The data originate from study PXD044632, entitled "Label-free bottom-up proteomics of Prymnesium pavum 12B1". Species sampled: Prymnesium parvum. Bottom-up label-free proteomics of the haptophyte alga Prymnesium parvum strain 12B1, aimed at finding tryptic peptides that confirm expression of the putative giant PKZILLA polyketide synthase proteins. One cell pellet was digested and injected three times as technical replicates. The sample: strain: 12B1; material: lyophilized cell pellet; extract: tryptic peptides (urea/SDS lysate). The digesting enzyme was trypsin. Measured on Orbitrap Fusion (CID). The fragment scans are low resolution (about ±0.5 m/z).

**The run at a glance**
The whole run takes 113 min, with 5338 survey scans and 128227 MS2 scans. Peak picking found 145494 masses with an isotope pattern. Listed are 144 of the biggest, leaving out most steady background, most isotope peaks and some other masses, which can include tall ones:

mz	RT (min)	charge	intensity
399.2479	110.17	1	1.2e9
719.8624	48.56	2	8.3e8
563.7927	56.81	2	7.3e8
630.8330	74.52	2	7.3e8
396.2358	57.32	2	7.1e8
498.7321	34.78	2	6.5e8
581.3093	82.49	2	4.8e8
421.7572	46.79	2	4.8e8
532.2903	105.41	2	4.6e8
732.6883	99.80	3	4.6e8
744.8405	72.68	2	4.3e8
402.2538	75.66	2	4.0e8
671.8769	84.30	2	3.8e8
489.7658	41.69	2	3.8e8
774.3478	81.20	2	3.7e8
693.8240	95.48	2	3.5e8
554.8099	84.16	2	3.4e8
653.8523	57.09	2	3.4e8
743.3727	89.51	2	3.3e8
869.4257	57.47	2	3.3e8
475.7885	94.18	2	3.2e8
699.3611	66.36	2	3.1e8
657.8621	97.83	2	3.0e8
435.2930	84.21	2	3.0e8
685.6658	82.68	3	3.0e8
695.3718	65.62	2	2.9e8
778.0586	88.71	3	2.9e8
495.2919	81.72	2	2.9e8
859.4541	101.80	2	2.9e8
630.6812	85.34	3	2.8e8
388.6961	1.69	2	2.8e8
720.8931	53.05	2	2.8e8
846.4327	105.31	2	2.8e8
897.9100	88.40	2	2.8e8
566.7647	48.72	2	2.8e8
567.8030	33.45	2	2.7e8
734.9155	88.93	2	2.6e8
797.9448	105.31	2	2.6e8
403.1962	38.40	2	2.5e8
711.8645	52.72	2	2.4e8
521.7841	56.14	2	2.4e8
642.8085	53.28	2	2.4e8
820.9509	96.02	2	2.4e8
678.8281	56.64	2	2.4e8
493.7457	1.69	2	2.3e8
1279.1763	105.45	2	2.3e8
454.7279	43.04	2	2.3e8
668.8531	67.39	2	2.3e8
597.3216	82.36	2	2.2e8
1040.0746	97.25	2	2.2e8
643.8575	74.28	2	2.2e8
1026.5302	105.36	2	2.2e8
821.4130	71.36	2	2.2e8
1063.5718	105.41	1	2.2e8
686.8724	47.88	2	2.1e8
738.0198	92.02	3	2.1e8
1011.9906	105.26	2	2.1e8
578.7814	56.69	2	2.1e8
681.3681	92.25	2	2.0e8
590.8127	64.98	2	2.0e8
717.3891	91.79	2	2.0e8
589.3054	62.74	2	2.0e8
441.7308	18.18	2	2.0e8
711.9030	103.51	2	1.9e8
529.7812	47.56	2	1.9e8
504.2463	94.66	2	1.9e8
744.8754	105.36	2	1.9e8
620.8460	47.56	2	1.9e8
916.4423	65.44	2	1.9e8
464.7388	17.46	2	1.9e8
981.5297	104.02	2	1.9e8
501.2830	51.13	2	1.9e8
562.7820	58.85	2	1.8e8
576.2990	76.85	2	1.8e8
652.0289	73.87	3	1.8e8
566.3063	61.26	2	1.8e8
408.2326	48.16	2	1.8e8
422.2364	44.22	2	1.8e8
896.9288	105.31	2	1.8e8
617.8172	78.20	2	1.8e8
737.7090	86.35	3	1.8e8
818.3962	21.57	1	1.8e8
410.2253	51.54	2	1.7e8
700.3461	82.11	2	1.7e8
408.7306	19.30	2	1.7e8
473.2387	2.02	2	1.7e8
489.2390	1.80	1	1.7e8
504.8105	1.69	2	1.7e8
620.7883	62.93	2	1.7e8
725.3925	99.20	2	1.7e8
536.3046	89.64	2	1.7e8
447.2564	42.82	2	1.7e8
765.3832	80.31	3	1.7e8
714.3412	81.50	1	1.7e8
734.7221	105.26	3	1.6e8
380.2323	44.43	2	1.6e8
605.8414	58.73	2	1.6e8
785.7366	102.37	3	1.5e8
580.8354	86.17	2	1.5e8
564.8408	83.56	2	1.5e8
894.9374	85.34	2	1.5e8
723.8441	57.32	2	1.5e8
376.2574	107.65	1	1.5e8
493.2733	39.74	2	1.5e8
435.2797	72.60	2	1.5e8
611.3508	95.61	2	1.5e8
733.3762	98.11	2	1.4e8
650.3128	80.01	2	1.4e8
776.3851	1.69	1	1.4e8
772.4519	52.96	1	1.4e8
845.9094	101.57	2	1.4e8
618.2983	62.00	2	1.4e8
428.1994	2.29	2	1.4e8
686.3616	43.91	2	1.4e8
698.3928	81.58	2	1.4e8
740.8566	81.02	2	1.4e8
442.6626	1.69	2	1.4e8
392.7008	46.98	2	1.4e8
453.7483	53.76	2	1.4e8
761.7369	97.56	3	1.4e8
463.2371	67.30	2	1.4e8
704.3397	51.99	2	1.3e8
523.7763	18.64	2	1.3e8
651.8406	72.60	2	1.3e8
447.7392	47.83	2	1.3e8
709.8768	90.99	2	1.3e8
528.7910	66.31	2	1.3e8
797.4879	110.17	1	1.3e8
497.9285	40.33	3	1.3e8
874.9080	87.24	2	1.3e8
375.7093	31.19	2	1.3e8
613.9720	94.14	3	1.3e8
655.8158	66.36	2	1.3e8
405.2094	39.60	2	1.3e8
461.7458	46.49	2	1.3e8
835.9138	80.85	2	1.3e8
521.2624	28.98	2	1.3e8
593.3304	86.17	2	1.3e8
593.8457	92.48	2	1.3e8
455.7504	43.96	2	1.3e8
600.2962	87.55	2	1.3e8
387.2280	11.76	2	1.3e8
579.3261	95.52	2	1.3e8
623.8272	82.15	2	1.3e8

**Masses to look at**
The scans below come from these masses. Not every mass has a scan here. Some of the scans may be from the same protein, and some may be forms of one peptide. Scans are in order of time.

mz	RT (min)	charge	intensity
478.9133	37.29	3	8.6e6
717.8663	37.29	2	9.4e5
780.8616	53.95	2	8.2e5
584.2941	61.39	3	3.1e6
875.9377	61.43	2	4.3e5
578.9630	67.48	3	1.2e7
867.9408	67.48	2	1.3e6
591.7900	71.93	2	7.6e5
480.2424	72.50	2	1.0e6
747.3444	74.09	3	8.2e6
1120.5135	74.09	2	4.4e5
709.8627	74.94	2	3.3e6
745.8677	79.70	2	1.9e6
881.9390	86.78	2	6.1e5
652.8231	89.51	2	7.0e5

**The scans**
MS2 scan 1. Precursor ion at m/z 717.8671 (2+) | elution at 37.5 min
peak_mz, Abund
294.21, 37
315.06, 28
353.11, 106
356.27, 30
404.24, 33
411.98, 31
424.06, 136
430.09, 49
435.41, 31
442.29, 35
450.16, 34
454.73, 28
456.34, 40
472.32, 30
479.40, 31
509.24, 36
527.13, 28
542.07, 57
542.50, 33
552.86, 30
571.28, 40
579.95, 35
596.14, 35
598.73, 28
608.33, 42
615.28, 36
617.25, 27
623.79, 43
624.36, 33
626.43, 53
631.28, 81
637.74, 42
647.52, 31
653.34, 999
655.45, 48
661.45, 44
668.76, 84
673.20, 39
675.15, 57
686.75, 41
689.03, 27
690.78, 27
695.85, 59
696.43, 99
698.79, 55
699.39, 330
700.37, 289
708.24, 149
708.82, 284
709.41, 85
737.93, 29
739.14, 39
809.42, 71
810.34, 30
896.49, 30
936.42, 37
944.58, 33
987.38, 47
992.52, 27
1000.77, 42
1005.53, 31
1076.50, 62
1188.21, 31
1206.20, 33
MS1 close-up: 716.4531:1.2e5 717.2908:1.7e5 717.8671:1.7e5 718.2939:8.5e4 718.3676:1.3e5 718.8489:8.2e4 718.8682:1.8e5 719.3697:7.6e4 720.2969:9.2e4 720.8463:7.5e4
Marked peaks:
  430.09 y4
  696.43 y6
  809.42 y7
  653.34 y13++
  527.13 b6
  626.43 b7
  1005.53 b10
  1076.50 b11
  631.28 b13++
  509.24 b6-H2O
  608.33 b7-H2O
  987.38 b10-H2O
  708.82 parent-H2O++
  810.34 y7 isotope
Rank 1: EGGSPVVLHEAPSR
Confidence in the match: 0.99
Protein: a variant or close relative of Uncharacterized protein (AB1Y20_013468, A0AB34IIT3)

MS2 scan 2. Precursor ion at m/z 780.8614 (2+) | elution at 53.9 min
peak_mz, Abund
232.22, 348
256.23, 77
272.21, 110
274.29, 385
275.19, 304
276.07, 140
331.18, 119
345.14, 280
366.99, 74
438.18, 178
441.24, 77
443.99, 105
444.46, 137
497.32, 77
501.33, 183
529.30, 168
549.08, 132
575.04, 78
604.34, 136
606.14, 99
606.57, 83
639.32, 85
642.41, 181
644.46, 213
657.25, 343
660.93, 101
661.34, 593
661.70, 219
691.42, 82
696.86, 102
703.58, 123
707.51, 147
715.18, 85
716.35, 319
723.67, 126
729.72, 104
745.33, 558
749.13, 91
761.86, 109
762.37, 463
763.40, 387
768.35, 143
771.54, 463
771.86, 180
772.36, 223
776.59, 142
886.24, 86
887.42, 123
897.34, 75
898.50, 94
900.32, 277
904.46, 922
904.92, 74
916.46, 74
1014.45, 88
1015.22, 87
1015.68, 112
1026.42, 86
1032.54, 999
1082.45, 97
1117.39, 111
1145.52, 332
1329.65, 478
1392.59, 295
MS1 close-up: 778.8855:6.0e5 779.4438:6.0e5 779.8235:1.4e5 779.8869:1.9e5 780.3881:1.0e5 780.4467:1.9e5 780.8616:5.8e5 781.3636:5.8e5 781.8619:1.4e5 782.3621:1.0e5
Marked peaks:
  232.22 y2
  331.18 y3
  444.46 y4
  604.34 y5
  661.34 y6
  776.59 y7
  904.46 y8
  1032.54 y9
  1145.52 y10
  1392.59 y12
  696.86 y12++
  745.33 y13++
  256.23 b3
  529.30 b5
  657.25 b6
  900.32 b8
  1117.39 b10
  1329.65 b12
  887.42 y8-NH3
  1014.45 y9-H2O
  639.32 b6-H2O
  768.35 b7-NH3
  501.33 a5
  644.46 y11-H2O++ or y6-NH3
  771.54 parent-H2O++
Rank 1: APSC[Carbamidomethyl]IQQDGC[Carbamidomethyl]LVGR
Confidence in the match: 0.99
Protein: Transmembrane protein family 132 fourth domain-containing protein (AB1Y20_021478, A0AB34JM64)

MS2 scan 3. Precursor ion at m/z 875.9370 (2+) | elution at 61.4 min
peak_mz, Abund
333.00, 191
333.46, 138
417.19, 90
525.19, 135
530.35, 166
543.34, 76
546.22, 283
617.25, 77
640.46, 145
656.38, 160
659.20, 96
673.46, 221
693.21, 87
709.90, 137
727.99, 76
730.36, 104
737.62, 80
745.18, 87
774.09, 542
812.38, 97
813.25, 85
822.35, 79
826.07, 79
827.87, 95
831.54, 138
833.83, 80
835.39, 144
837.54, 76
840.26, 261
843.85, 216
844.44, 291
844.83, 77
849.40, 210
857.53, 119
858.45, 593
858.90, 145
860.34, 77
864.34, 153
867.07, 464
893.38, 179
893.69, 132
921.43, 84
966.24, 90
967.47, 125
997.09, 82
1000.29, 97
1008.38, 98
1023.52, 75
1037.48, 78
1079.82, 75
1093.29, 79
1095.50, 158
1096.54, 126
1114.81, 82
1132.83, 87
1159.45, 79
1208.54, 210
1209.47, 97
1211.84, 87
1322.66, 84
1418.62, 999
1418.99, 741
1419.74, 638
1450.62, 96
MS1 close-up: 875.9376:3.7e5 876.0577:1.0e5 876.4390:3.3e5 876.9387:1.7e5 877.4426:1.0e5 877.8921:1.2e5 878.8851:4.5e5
Marked peaks:
  530.35 y4
  693.21 y5
  822.35 y6
  893.38 y7
  1008.38 y8
  1095.50 y9
  1208.54 y10
  1418.62 y12
  709.90 y12++
  774.09 y13++
  333.00 b3
  543.34 b5
  656.38 b6
  858.45 b8
  525.19 b5-H2O
  867.07 parent-H2O++
  1096.54 y9 isotope
  1209.47 y10 isotope
Rank 1: M[Oxidation]GKPILSDAEYNQLR
Confidence in the match: 0.99
Protein: Uncharacterized protein (AB1Y20_013468, A0AB34IIT3)

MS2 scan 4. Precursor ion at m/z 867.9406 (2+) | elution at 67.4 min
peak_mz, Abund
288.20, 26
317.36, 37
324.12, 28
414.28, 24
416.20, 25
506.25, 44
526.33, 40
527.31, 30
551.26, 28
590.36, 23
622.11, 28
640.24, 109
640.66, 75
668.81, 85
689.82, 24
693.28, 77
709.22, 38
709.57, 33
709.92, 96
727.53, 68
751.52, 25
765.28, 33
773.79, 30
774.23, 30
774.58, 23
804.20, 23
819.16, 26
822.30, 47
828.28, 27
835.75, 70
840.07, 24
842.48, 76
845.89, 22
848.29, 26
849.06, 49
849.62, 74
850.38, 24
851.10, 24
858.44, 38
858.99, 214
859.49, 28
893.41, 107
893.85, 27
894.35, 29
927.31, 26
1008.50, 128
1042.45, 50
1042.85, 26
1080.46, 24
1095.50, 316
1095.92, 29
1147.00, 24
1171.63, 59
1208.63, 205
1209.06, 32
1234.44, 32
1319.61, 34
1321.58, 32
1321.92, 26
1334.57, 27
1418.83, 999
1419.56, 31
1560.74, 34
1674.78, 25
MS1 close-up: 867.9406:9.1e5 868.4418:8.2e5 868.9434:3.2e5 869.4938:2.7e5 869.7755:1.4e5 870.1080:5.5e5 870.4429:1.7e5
Compared with scan 3, this peptide measures about 15.99 Da lighter. Recurring here: that scan's y5, y6, y7, y8, y9, y10, y12 and y12++. Shifted by that mass: scan 3's b3 to 317.36, b6 to 640.24, b8 to 842.48.
Marked peaks:
  288.20 y2
  416.20 y3
  693.28 y5
  822.30 y6
  893.41 y7
  1008.50 y8
  1095.50 y9
  1208.63 y10
  1321.58 y11
  1418.83 y12
  709.92 y12++
  317.36 b3
  414.28 b4
  640.24 b6
  727.53 b7
  842.48 b8
  1042.45 b10
  1319.61 b12
  1560.74 b14
  858.99 parent-H2O++
Rank 1: MGKPILSDAEYNQLR
Confidence in the match: 0.99
Protein: Uncharacterized protein (AB1Y20_013468, A0AB34IIT3)

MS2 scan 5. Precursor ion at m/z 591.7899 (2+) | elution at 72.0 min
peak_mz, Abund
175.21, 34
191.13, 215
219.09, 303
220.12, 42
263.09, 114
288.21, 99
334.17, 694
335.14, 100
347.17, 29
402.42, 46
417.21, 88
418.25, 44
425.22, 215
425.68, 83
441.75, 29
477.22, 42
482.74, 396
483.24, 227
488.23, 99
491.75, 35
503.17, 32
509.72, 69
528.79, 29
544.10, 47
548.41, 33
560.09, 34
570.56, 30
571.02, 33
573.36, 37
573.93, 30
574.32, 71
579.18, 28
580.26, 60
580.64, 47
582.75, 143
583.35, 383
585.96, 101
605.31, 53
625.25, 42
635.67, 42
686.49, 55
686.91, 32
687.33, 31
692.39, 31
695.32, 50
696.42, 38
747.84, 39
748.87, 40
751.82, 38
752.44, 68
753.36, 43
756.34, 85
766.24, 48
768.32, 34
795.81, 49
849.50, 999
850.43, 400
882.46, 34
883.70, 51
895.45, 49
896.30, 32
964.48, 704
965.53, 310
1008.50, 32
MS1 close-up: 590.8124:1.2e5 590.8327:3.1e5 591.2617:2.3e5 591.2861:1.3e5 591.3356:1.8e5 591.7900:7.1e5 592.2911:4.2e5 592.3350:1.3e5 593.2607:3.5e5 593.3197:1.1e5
Marked peaks:
  175.21 y1
  288.21 y2
  417.21 y3
  488.23 y4
  752.44 y6
  849.50 y7
  425.22 y7++
  964.48 y8
  482.74 y8++
  219.09 b2
  334.17 b3
  695.32 b6
  895.45 b8
  1008.50 b9
  191.13 a2
  582.75 parent-H2O++
  753.36 y6 isotope
  850.43 y7 isotope
  896.30 b8 isotope
  965.53 y8 isotope
Rank 1: AFDPYTAEIR
Confidence in the match: 0.99
Protein: Pre-mRNA-splicing factor SYF2 (AB1Y20_004310, A0AB34IZX0)

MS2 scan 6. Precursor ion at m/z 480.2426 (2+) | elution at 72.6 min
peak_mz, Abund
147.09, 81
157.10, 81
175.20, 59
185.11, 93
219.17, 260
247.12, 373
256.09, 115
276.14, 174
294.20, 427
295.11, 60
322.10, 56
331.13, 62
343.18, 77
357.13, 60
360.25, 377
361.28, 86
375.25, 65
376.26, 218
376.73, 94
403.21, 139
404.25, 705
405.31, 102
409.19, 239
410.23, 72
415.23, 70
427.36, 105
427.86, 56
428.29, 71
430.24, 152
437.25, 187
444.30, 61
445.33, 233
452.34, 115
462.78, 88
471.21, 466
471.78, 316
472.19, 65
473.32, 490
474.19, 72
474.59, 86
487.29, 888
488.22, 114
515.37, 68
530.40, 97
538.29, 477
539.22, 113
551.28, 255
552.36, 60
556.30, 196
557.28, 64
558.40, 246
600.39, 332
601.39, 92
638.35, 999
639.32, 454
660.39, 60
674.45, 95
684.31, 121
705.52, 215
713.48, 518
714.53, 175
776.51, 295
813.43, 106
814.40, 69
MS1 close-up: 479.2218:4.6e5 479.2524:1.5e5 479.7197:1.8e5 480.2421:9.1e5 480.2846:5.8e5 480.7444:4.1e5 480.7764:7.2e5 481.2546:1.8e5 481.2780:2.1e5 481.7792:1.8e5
Marked peaks:
  147.09 y1
  276.14 y2
  404.25 y3
  551.28 y4
  638.35 y5
  376.26 y6++
  322.10 b3
  409.19 b4
  556.30 b5
  684.31 b6
  813.43 b7
  538.29 b5-H2O
  294.20 a3
  471.21 parent-H2O++
  405.31 y3 isotope
  410.23 b4 isotope
  552.36 y4 isotope
  557.28 b5 isotope
  639.32 y5 isotope
  814.40 b7 isotope
Rank 1: [Gln->pyro-Glu]-QPISFQEK
Confidence in the match: 0.99
Protein: Uncharacterized protein (AB1Y20_013468, A0AB34IIT3)

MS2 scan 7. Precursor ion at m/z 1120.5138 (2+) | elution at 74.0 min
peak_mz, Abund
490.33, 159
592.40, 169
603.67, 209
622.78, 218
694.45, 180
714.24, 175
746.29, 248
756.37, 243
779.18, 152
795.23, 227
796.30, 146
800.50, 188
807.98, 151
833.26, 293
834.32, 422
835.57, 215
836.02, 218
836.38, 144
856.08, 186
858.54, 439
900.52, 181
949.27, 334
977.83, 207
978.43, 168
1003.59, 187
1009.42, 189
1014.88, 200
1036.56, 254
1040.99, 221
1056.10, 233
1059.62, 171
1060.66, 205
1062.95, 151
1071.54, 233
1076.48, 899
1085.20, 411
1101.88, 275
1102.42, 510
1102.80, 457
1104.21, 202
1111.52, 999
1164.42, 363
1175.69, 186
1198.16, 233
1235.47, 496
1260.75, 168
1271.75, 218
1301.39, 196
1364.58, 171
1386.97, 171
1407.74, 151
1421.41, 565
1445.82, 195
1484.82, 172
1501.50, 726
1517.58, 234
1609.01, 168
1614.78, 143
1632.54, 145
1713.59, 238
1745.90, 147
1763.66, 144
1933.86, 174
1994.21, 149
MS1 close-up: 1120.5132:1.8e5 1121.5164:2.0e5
Marked peaks:
  1164.42 y10
  1235.47 y11
  1364.58 y12
  1501.50 y13
  1614.78 y14
  807.98 y14++
  1713.59 y15
  1056.10 y20++
  1076.48 b11
  1763.66 b17
  1933.86 b19
  1517.58 b15-H2O
  1111.52 parent-H2O++
Rank 1: EGGSPVVLHEAPSC[Carbamidomethyl]DLDGIC[Carbamidomethyl]K
Confidence in the match: 0.99
Protein: Uncharacterized protein (AB1Y20_013468, A0AB34IIT3)

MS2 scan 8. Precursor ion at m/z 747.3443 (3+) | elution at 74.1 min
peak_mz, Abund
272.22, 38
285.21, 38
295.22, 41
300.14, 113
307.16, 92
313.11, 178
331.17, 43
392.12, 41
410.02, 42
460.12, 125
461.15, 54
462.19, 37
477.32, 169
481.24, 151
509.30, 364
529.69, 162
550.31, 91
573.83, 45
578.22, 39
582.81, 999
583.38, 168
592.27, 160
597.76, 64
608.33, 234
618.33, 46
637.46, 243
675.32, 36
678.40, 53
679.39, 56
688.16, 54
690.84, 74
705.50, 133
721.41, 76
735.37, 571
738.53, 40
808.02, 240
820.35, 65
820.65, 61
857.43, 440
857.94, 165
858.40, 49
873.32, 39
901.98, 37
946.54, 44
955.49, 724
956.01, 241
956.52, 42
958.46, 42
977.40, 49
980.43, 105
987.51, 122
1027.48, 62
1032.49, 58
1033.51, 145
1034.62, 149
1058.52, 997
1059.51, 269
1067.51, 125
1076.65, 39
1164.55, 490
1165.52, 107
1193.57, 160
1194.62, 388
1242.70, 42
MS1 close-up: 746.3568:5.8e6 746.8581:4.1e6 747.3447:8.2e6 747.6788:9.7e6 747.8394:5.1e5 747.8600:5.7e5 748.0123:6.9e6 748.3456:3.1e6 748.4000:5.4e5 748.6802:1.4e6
The same neutral mass as scan 7, in a different charge state and at about the same time. Shared peaks include that scan's b11, y10 and y14++.
Marked peaks:
  307.16 y2
  477.32 y4
  592.27 y5
  705.50 y6
  820.35 y7
  980.43 y8
  1067.51 y9
  1164.55 y10
  582.81 y10++
  618.33 y11++
  808.02 y14++
  857.43 y15++
  955.49 y17++
  637.46 y17+++
  1027.48 y19++
  331.17 b4
  1076.65 b11
  460.12 y4-NH3
  573.83 y10-H2O++
  946.54 y17-H2O++
  313.11 b4-H2O
  509.30 b6-H2O
  608.33 b7-H2O
  721.41 b8-H2O
  987.51 b10-H2O
  1058.52 b11-H2O
  1242.70 b13-H2O
  901.98 b18-H2O++
  1059.51 b11-H2O isotope
  1165.52 y10 isotope
Rank 1: EGGSPVVLHEAPSC[Carbamidomethyl]DLDGIC[Carbamidomethyl]K
Confidence in the match: 0.99
Protein: Uncharacterized protein (AB1Y20_013468, A0AB34IIT3)

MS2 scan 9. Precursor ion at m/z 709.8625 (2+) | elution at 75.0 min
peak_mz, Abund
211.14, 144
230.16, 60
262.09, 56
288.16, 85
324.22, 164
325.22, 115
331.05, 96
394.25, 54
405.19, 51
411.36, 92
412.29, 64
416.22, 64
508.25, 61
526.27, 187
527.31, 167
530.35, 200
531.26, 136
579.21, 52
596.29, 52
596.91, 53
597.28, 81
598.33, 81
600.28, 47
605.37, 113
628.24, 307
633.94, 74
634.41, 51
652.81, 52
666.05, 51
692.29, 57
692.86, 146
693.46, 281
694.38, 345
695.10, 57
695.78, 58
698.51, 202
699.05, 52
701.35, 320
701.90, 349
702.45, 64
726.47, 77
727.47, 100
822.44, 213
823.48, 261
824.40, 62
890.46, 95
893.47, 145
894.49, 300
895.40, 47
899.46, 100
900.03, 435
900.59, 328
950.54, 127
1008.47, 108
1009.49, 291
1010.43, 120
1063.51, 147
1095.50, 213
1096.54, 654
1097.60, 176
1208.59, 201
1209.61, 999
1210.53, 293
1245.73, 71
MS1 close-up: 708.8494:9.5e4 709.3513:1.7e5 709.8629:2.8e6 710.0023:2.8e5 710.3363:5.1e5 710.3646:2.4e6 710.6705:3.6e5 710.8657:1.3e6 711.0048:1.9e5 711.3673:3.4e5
Against scan 4, this peptide measures about 316.16 Da lighter. The peaks in common include that scan's y2, y3, y5, y6, y7, y8, y9 and y10. Shifted by that mass: scan 4's b6 to 324.22 (b3 here), b7 to 411.36 (b4 here), b8 to 526.27 (b5 here), b10 to 726.47 (b7 here).
Marked peaks:
  288.16 y2
  416.22 y3
  530.35 y4
  693.46 y5
  822.44 y6
  893.47 y7
  1008.47 y8
  1095.50 y9
  1208.59 y10
  211.14 b2
  324.22 b3
  411.36 b4
  526.27 b5
  597.28 b6
  726.47 b7
  394.25 b4-NH3
  508.25 b5-H2O
  579.21 b6-H2O
  701.35 parent-H2O++
Rank 1: PILSDAEYNQLR
Confidence in the match: 0.99
Protein: Uncharacterized protein (AB1Y20_013468, A0AB34IIT3)

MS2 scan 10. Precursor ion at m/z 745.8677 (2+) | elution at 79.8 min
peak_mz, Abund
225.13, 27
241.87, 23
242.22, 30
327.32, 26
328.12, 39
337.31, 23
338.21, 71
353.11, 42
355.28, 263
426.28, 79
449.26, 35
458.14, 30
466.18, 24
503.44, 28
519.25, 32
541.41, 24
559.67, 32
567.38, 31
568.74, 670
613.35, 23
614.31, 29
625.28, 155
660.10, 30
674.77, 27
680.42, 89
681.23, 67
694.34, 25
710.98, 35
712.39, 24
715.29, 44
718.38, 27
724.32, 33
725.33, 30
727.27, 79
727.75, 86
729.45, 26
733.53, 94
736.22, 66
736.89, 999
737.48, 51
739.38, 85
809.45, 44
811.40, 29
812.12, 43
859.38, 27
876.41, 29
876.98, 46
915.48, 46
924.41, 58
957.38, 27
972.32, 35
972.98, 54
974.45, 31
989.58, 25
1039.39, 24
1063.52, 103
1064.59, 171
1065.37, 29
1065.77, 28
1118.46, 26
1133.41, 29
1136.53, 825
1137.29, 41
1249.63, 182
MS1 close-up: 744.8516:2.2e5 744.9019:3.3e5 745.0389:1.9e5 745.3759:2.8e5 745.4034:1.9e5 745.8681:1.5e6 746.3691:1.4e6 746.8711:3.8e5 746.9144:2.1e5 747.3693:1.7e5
Marked peaks:
  680.42 y5
  809.45 y6
  924.41 y7
  1136.53 y9
  568.74 y9++
  1249.63 y10
  625.28 y10++
  355.28 b3
  567.38 b5
  811.40 b7
  974.45 b8
  1118.46 y9-H2O
  225.13 b2-NH3
  337.31 b3-H2O
  338.21 b3-NH3
  957.38 b8-NH3
  327.32 a3
  736.89 parent-H2O++
Rank 1: QLLPDDEYEQLK
Confidence in the match: 0.99
Protein: Uncharacterized protein (AB1Y20_013468, A0AB34IIT3)

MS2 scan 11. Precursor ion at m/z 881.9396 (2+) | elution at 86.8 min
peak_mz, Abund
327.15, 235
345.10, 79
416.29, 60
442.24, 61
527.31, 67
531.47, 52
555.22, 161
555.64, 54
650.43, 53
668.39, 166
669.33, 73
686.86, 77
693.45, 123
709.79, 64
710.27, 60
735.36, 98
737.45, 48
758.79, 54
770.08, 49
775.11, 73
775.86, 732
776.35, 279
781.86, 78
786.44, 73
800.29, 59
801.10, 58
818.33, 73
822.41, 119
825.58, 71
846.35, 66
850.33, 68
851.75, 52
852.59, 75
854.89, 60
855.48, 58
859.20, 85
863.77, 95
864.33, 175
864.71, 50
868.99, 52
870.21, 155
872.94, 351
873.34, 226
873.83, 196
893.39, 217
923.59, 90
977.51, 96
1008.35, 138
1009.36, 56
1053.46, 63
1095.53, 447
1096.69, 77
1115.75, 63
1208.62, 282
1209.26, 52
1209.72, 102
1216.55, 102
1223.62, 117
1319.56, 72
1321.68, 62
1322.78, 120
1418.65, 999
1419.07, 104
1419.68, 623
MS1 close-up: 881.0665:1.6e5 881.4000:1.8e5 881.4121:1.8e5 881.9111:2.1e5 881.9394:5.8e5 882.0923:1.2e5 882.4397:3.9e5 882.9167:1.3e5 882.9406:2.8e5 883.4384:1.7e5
Relative to scan 4, the neutral mass is about 28.00 Da heavier. Shared peaks include scan 4's y5, y6, y7, y8, y9, y10, y11 and y12. Shifted by that mass: that scan's b3 to 345.10, b4 to 442.24, b6 to 668.39, b8 to 870.21.
Marked peaks:
  416.29 y3
  693.45 y5
  822.41 y6
  893.39 y7
  1008.35 y8
  1095.53 y9
  1208.62 y10
  1321.68 y11
  1418.65 y12
  345.10 b3
  442.24 b4
  555.22 b5
  668.39 b6
  870.21 b8
  327.15 b3-H2O
  650.43 b6-H2O
  737.45 b7-H2O
  852.59 b8-H2O
  923.59 b9-H2O
  1053.46 b10-NH3
  1216.55 b11-NH3
  527.31 a5
  1319.56 a12
  872.94 parent-H2O++
  669.33 b6 isotope
  1009.36 y8 isotope
  1096.69 y9 isotope
Rank 1: [Formyl]-MGKPILSDAEYNQLR
Confidence in the match: 0.85
Competing matches: another sequence or form 0.15
Protein: Uncharacterized protein (AB1Y20_013468, A0AB34IIT3)

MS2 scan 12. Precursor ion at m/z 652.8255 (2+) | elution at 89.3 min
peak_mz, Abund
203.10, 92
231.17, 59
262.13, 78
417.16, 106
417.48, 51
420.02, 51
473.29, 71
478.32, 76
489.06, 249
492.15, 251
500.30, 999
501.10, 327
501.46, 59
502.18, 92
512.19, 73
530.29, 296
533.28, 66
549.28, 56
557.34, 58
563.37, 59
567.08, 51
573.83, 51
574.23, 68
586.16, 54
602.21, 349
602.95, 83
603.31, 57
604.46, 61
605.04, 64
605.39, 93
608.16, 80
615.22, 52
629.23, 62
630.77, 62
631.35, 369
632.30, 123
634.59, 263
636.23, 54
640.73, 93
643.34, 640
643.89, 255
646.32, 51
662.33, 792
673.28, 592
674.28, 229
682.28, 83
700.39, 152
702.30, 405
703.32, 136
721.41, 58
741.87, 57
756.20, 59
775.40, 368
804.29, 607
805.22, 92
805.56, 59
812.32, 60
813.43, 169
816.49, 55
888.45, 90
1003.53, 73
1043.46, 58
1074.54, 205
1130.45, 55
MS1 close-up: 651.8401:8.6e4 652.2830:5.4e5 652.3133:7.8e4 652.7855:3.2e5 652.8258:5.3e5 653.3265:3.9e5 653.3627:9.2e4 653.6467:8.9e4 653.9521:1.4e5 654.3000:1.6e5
Marked peaks:
  262.13 y2
  492.15 y4
  605.39 y5
  662.33 y6
  775.40 y7
  888.45 y8
  1003.53 y9
  1074.54 y10
  231.17 b2
  417.16 b4
  530.29 b5
  643.34 b6
  700.39 b7
  813.43 b8
  1043.46 b10
  1130.45 b11
  512.19 b5-H2O
  682.28 b7-H2O
  203.10 a2
  643.89 parent-H2O++
Rank 1: MVADILGIDDSR
Confidence in the match: 0.99
Protein: Glycosyltransferase 61 catalytic domain-containing protein (AB1Y20_013201, A0AB34INL0)

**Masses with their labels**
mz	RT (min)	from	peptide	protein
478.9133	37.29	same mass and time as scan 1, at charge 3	EGGSPVVLHEAPSR	a variant or close relative of Uncharacterized protein (A0AB34IIT3)
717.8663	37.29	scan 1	EGGSPVVLHEAPSR	a variant or close relative of Uncharacterized protein (A0AB34IIT3)
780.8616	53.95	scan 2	APSC[Carbamidomethyl]IQQDGC[Carbamidomethyl]LVGR	Transmembrane protein family 132 fourth domain-containing protein (A0AB34JM64)
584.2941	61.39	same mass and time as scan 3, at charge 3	M[Oxidation]GKPILSDAEYNQLR	Uncharacterized protein (A0AB34IIT3)
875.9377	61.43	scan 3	M[Oxidation]GKPILSDAEYNQLR	Uncharacterized protein (A0AB34IIT3)
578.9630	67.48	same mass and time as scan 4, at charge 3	MGKPILSDAEYNQLR	Uncharacterized protein (A0AB34IIT3)
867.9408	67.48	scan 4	MGKPILSDAEYNQLR	Uncharacterized protein (A0AB34IIT3)
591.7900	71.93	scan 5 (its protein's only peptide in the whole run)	AFDPYTAEIR	Pre-mRNA-splicing factor SYF2 (A0AB34IZX0) (rests on one peptide)
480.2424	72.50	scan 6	[Gln->pyro-Glu]-QPISFQEK	Uncharacterized protein (A0AB34IIT3)
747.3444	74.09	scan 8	EGGSPVVLHEAPSC[Carbamidomethyl]DLDGIC[Carbamidomethyl]K	Uncharacterized protein (A0AB34IIT3)
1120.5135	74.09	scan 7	EGGSPVVLHEAPSC[Carbamidomethyl]DLDGIC[Carbamidomethyl]K	Uncharacterized protein (A0AB34IIT3)
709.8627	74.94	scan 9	PILSDAEYNQLR	Uncharacterized protein (A0AB34IIT3)
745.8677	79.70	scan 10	QLLPDDEYEQLK	Uncharacterized protein (A0AB34IIT3)
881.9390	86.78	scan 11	[Formyl]-MGKPILSDAEYNQLR	Uncharacterized protein (A0AB34IIT3)
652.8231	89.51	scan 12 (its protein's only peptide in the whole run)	MVADILGIDDSR	Glycosyltransferase 61 catalytic domain-containing protein (A0AB34INL0) (rests on one peptide)

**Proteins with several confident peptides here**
- Scans 1, 3, 4, 6, 7, 8, 9, 10 and 11: 6 peptides of Uncharacterized protein (AB1Y20_013468, A0AB34IIT3) or of its close relatives.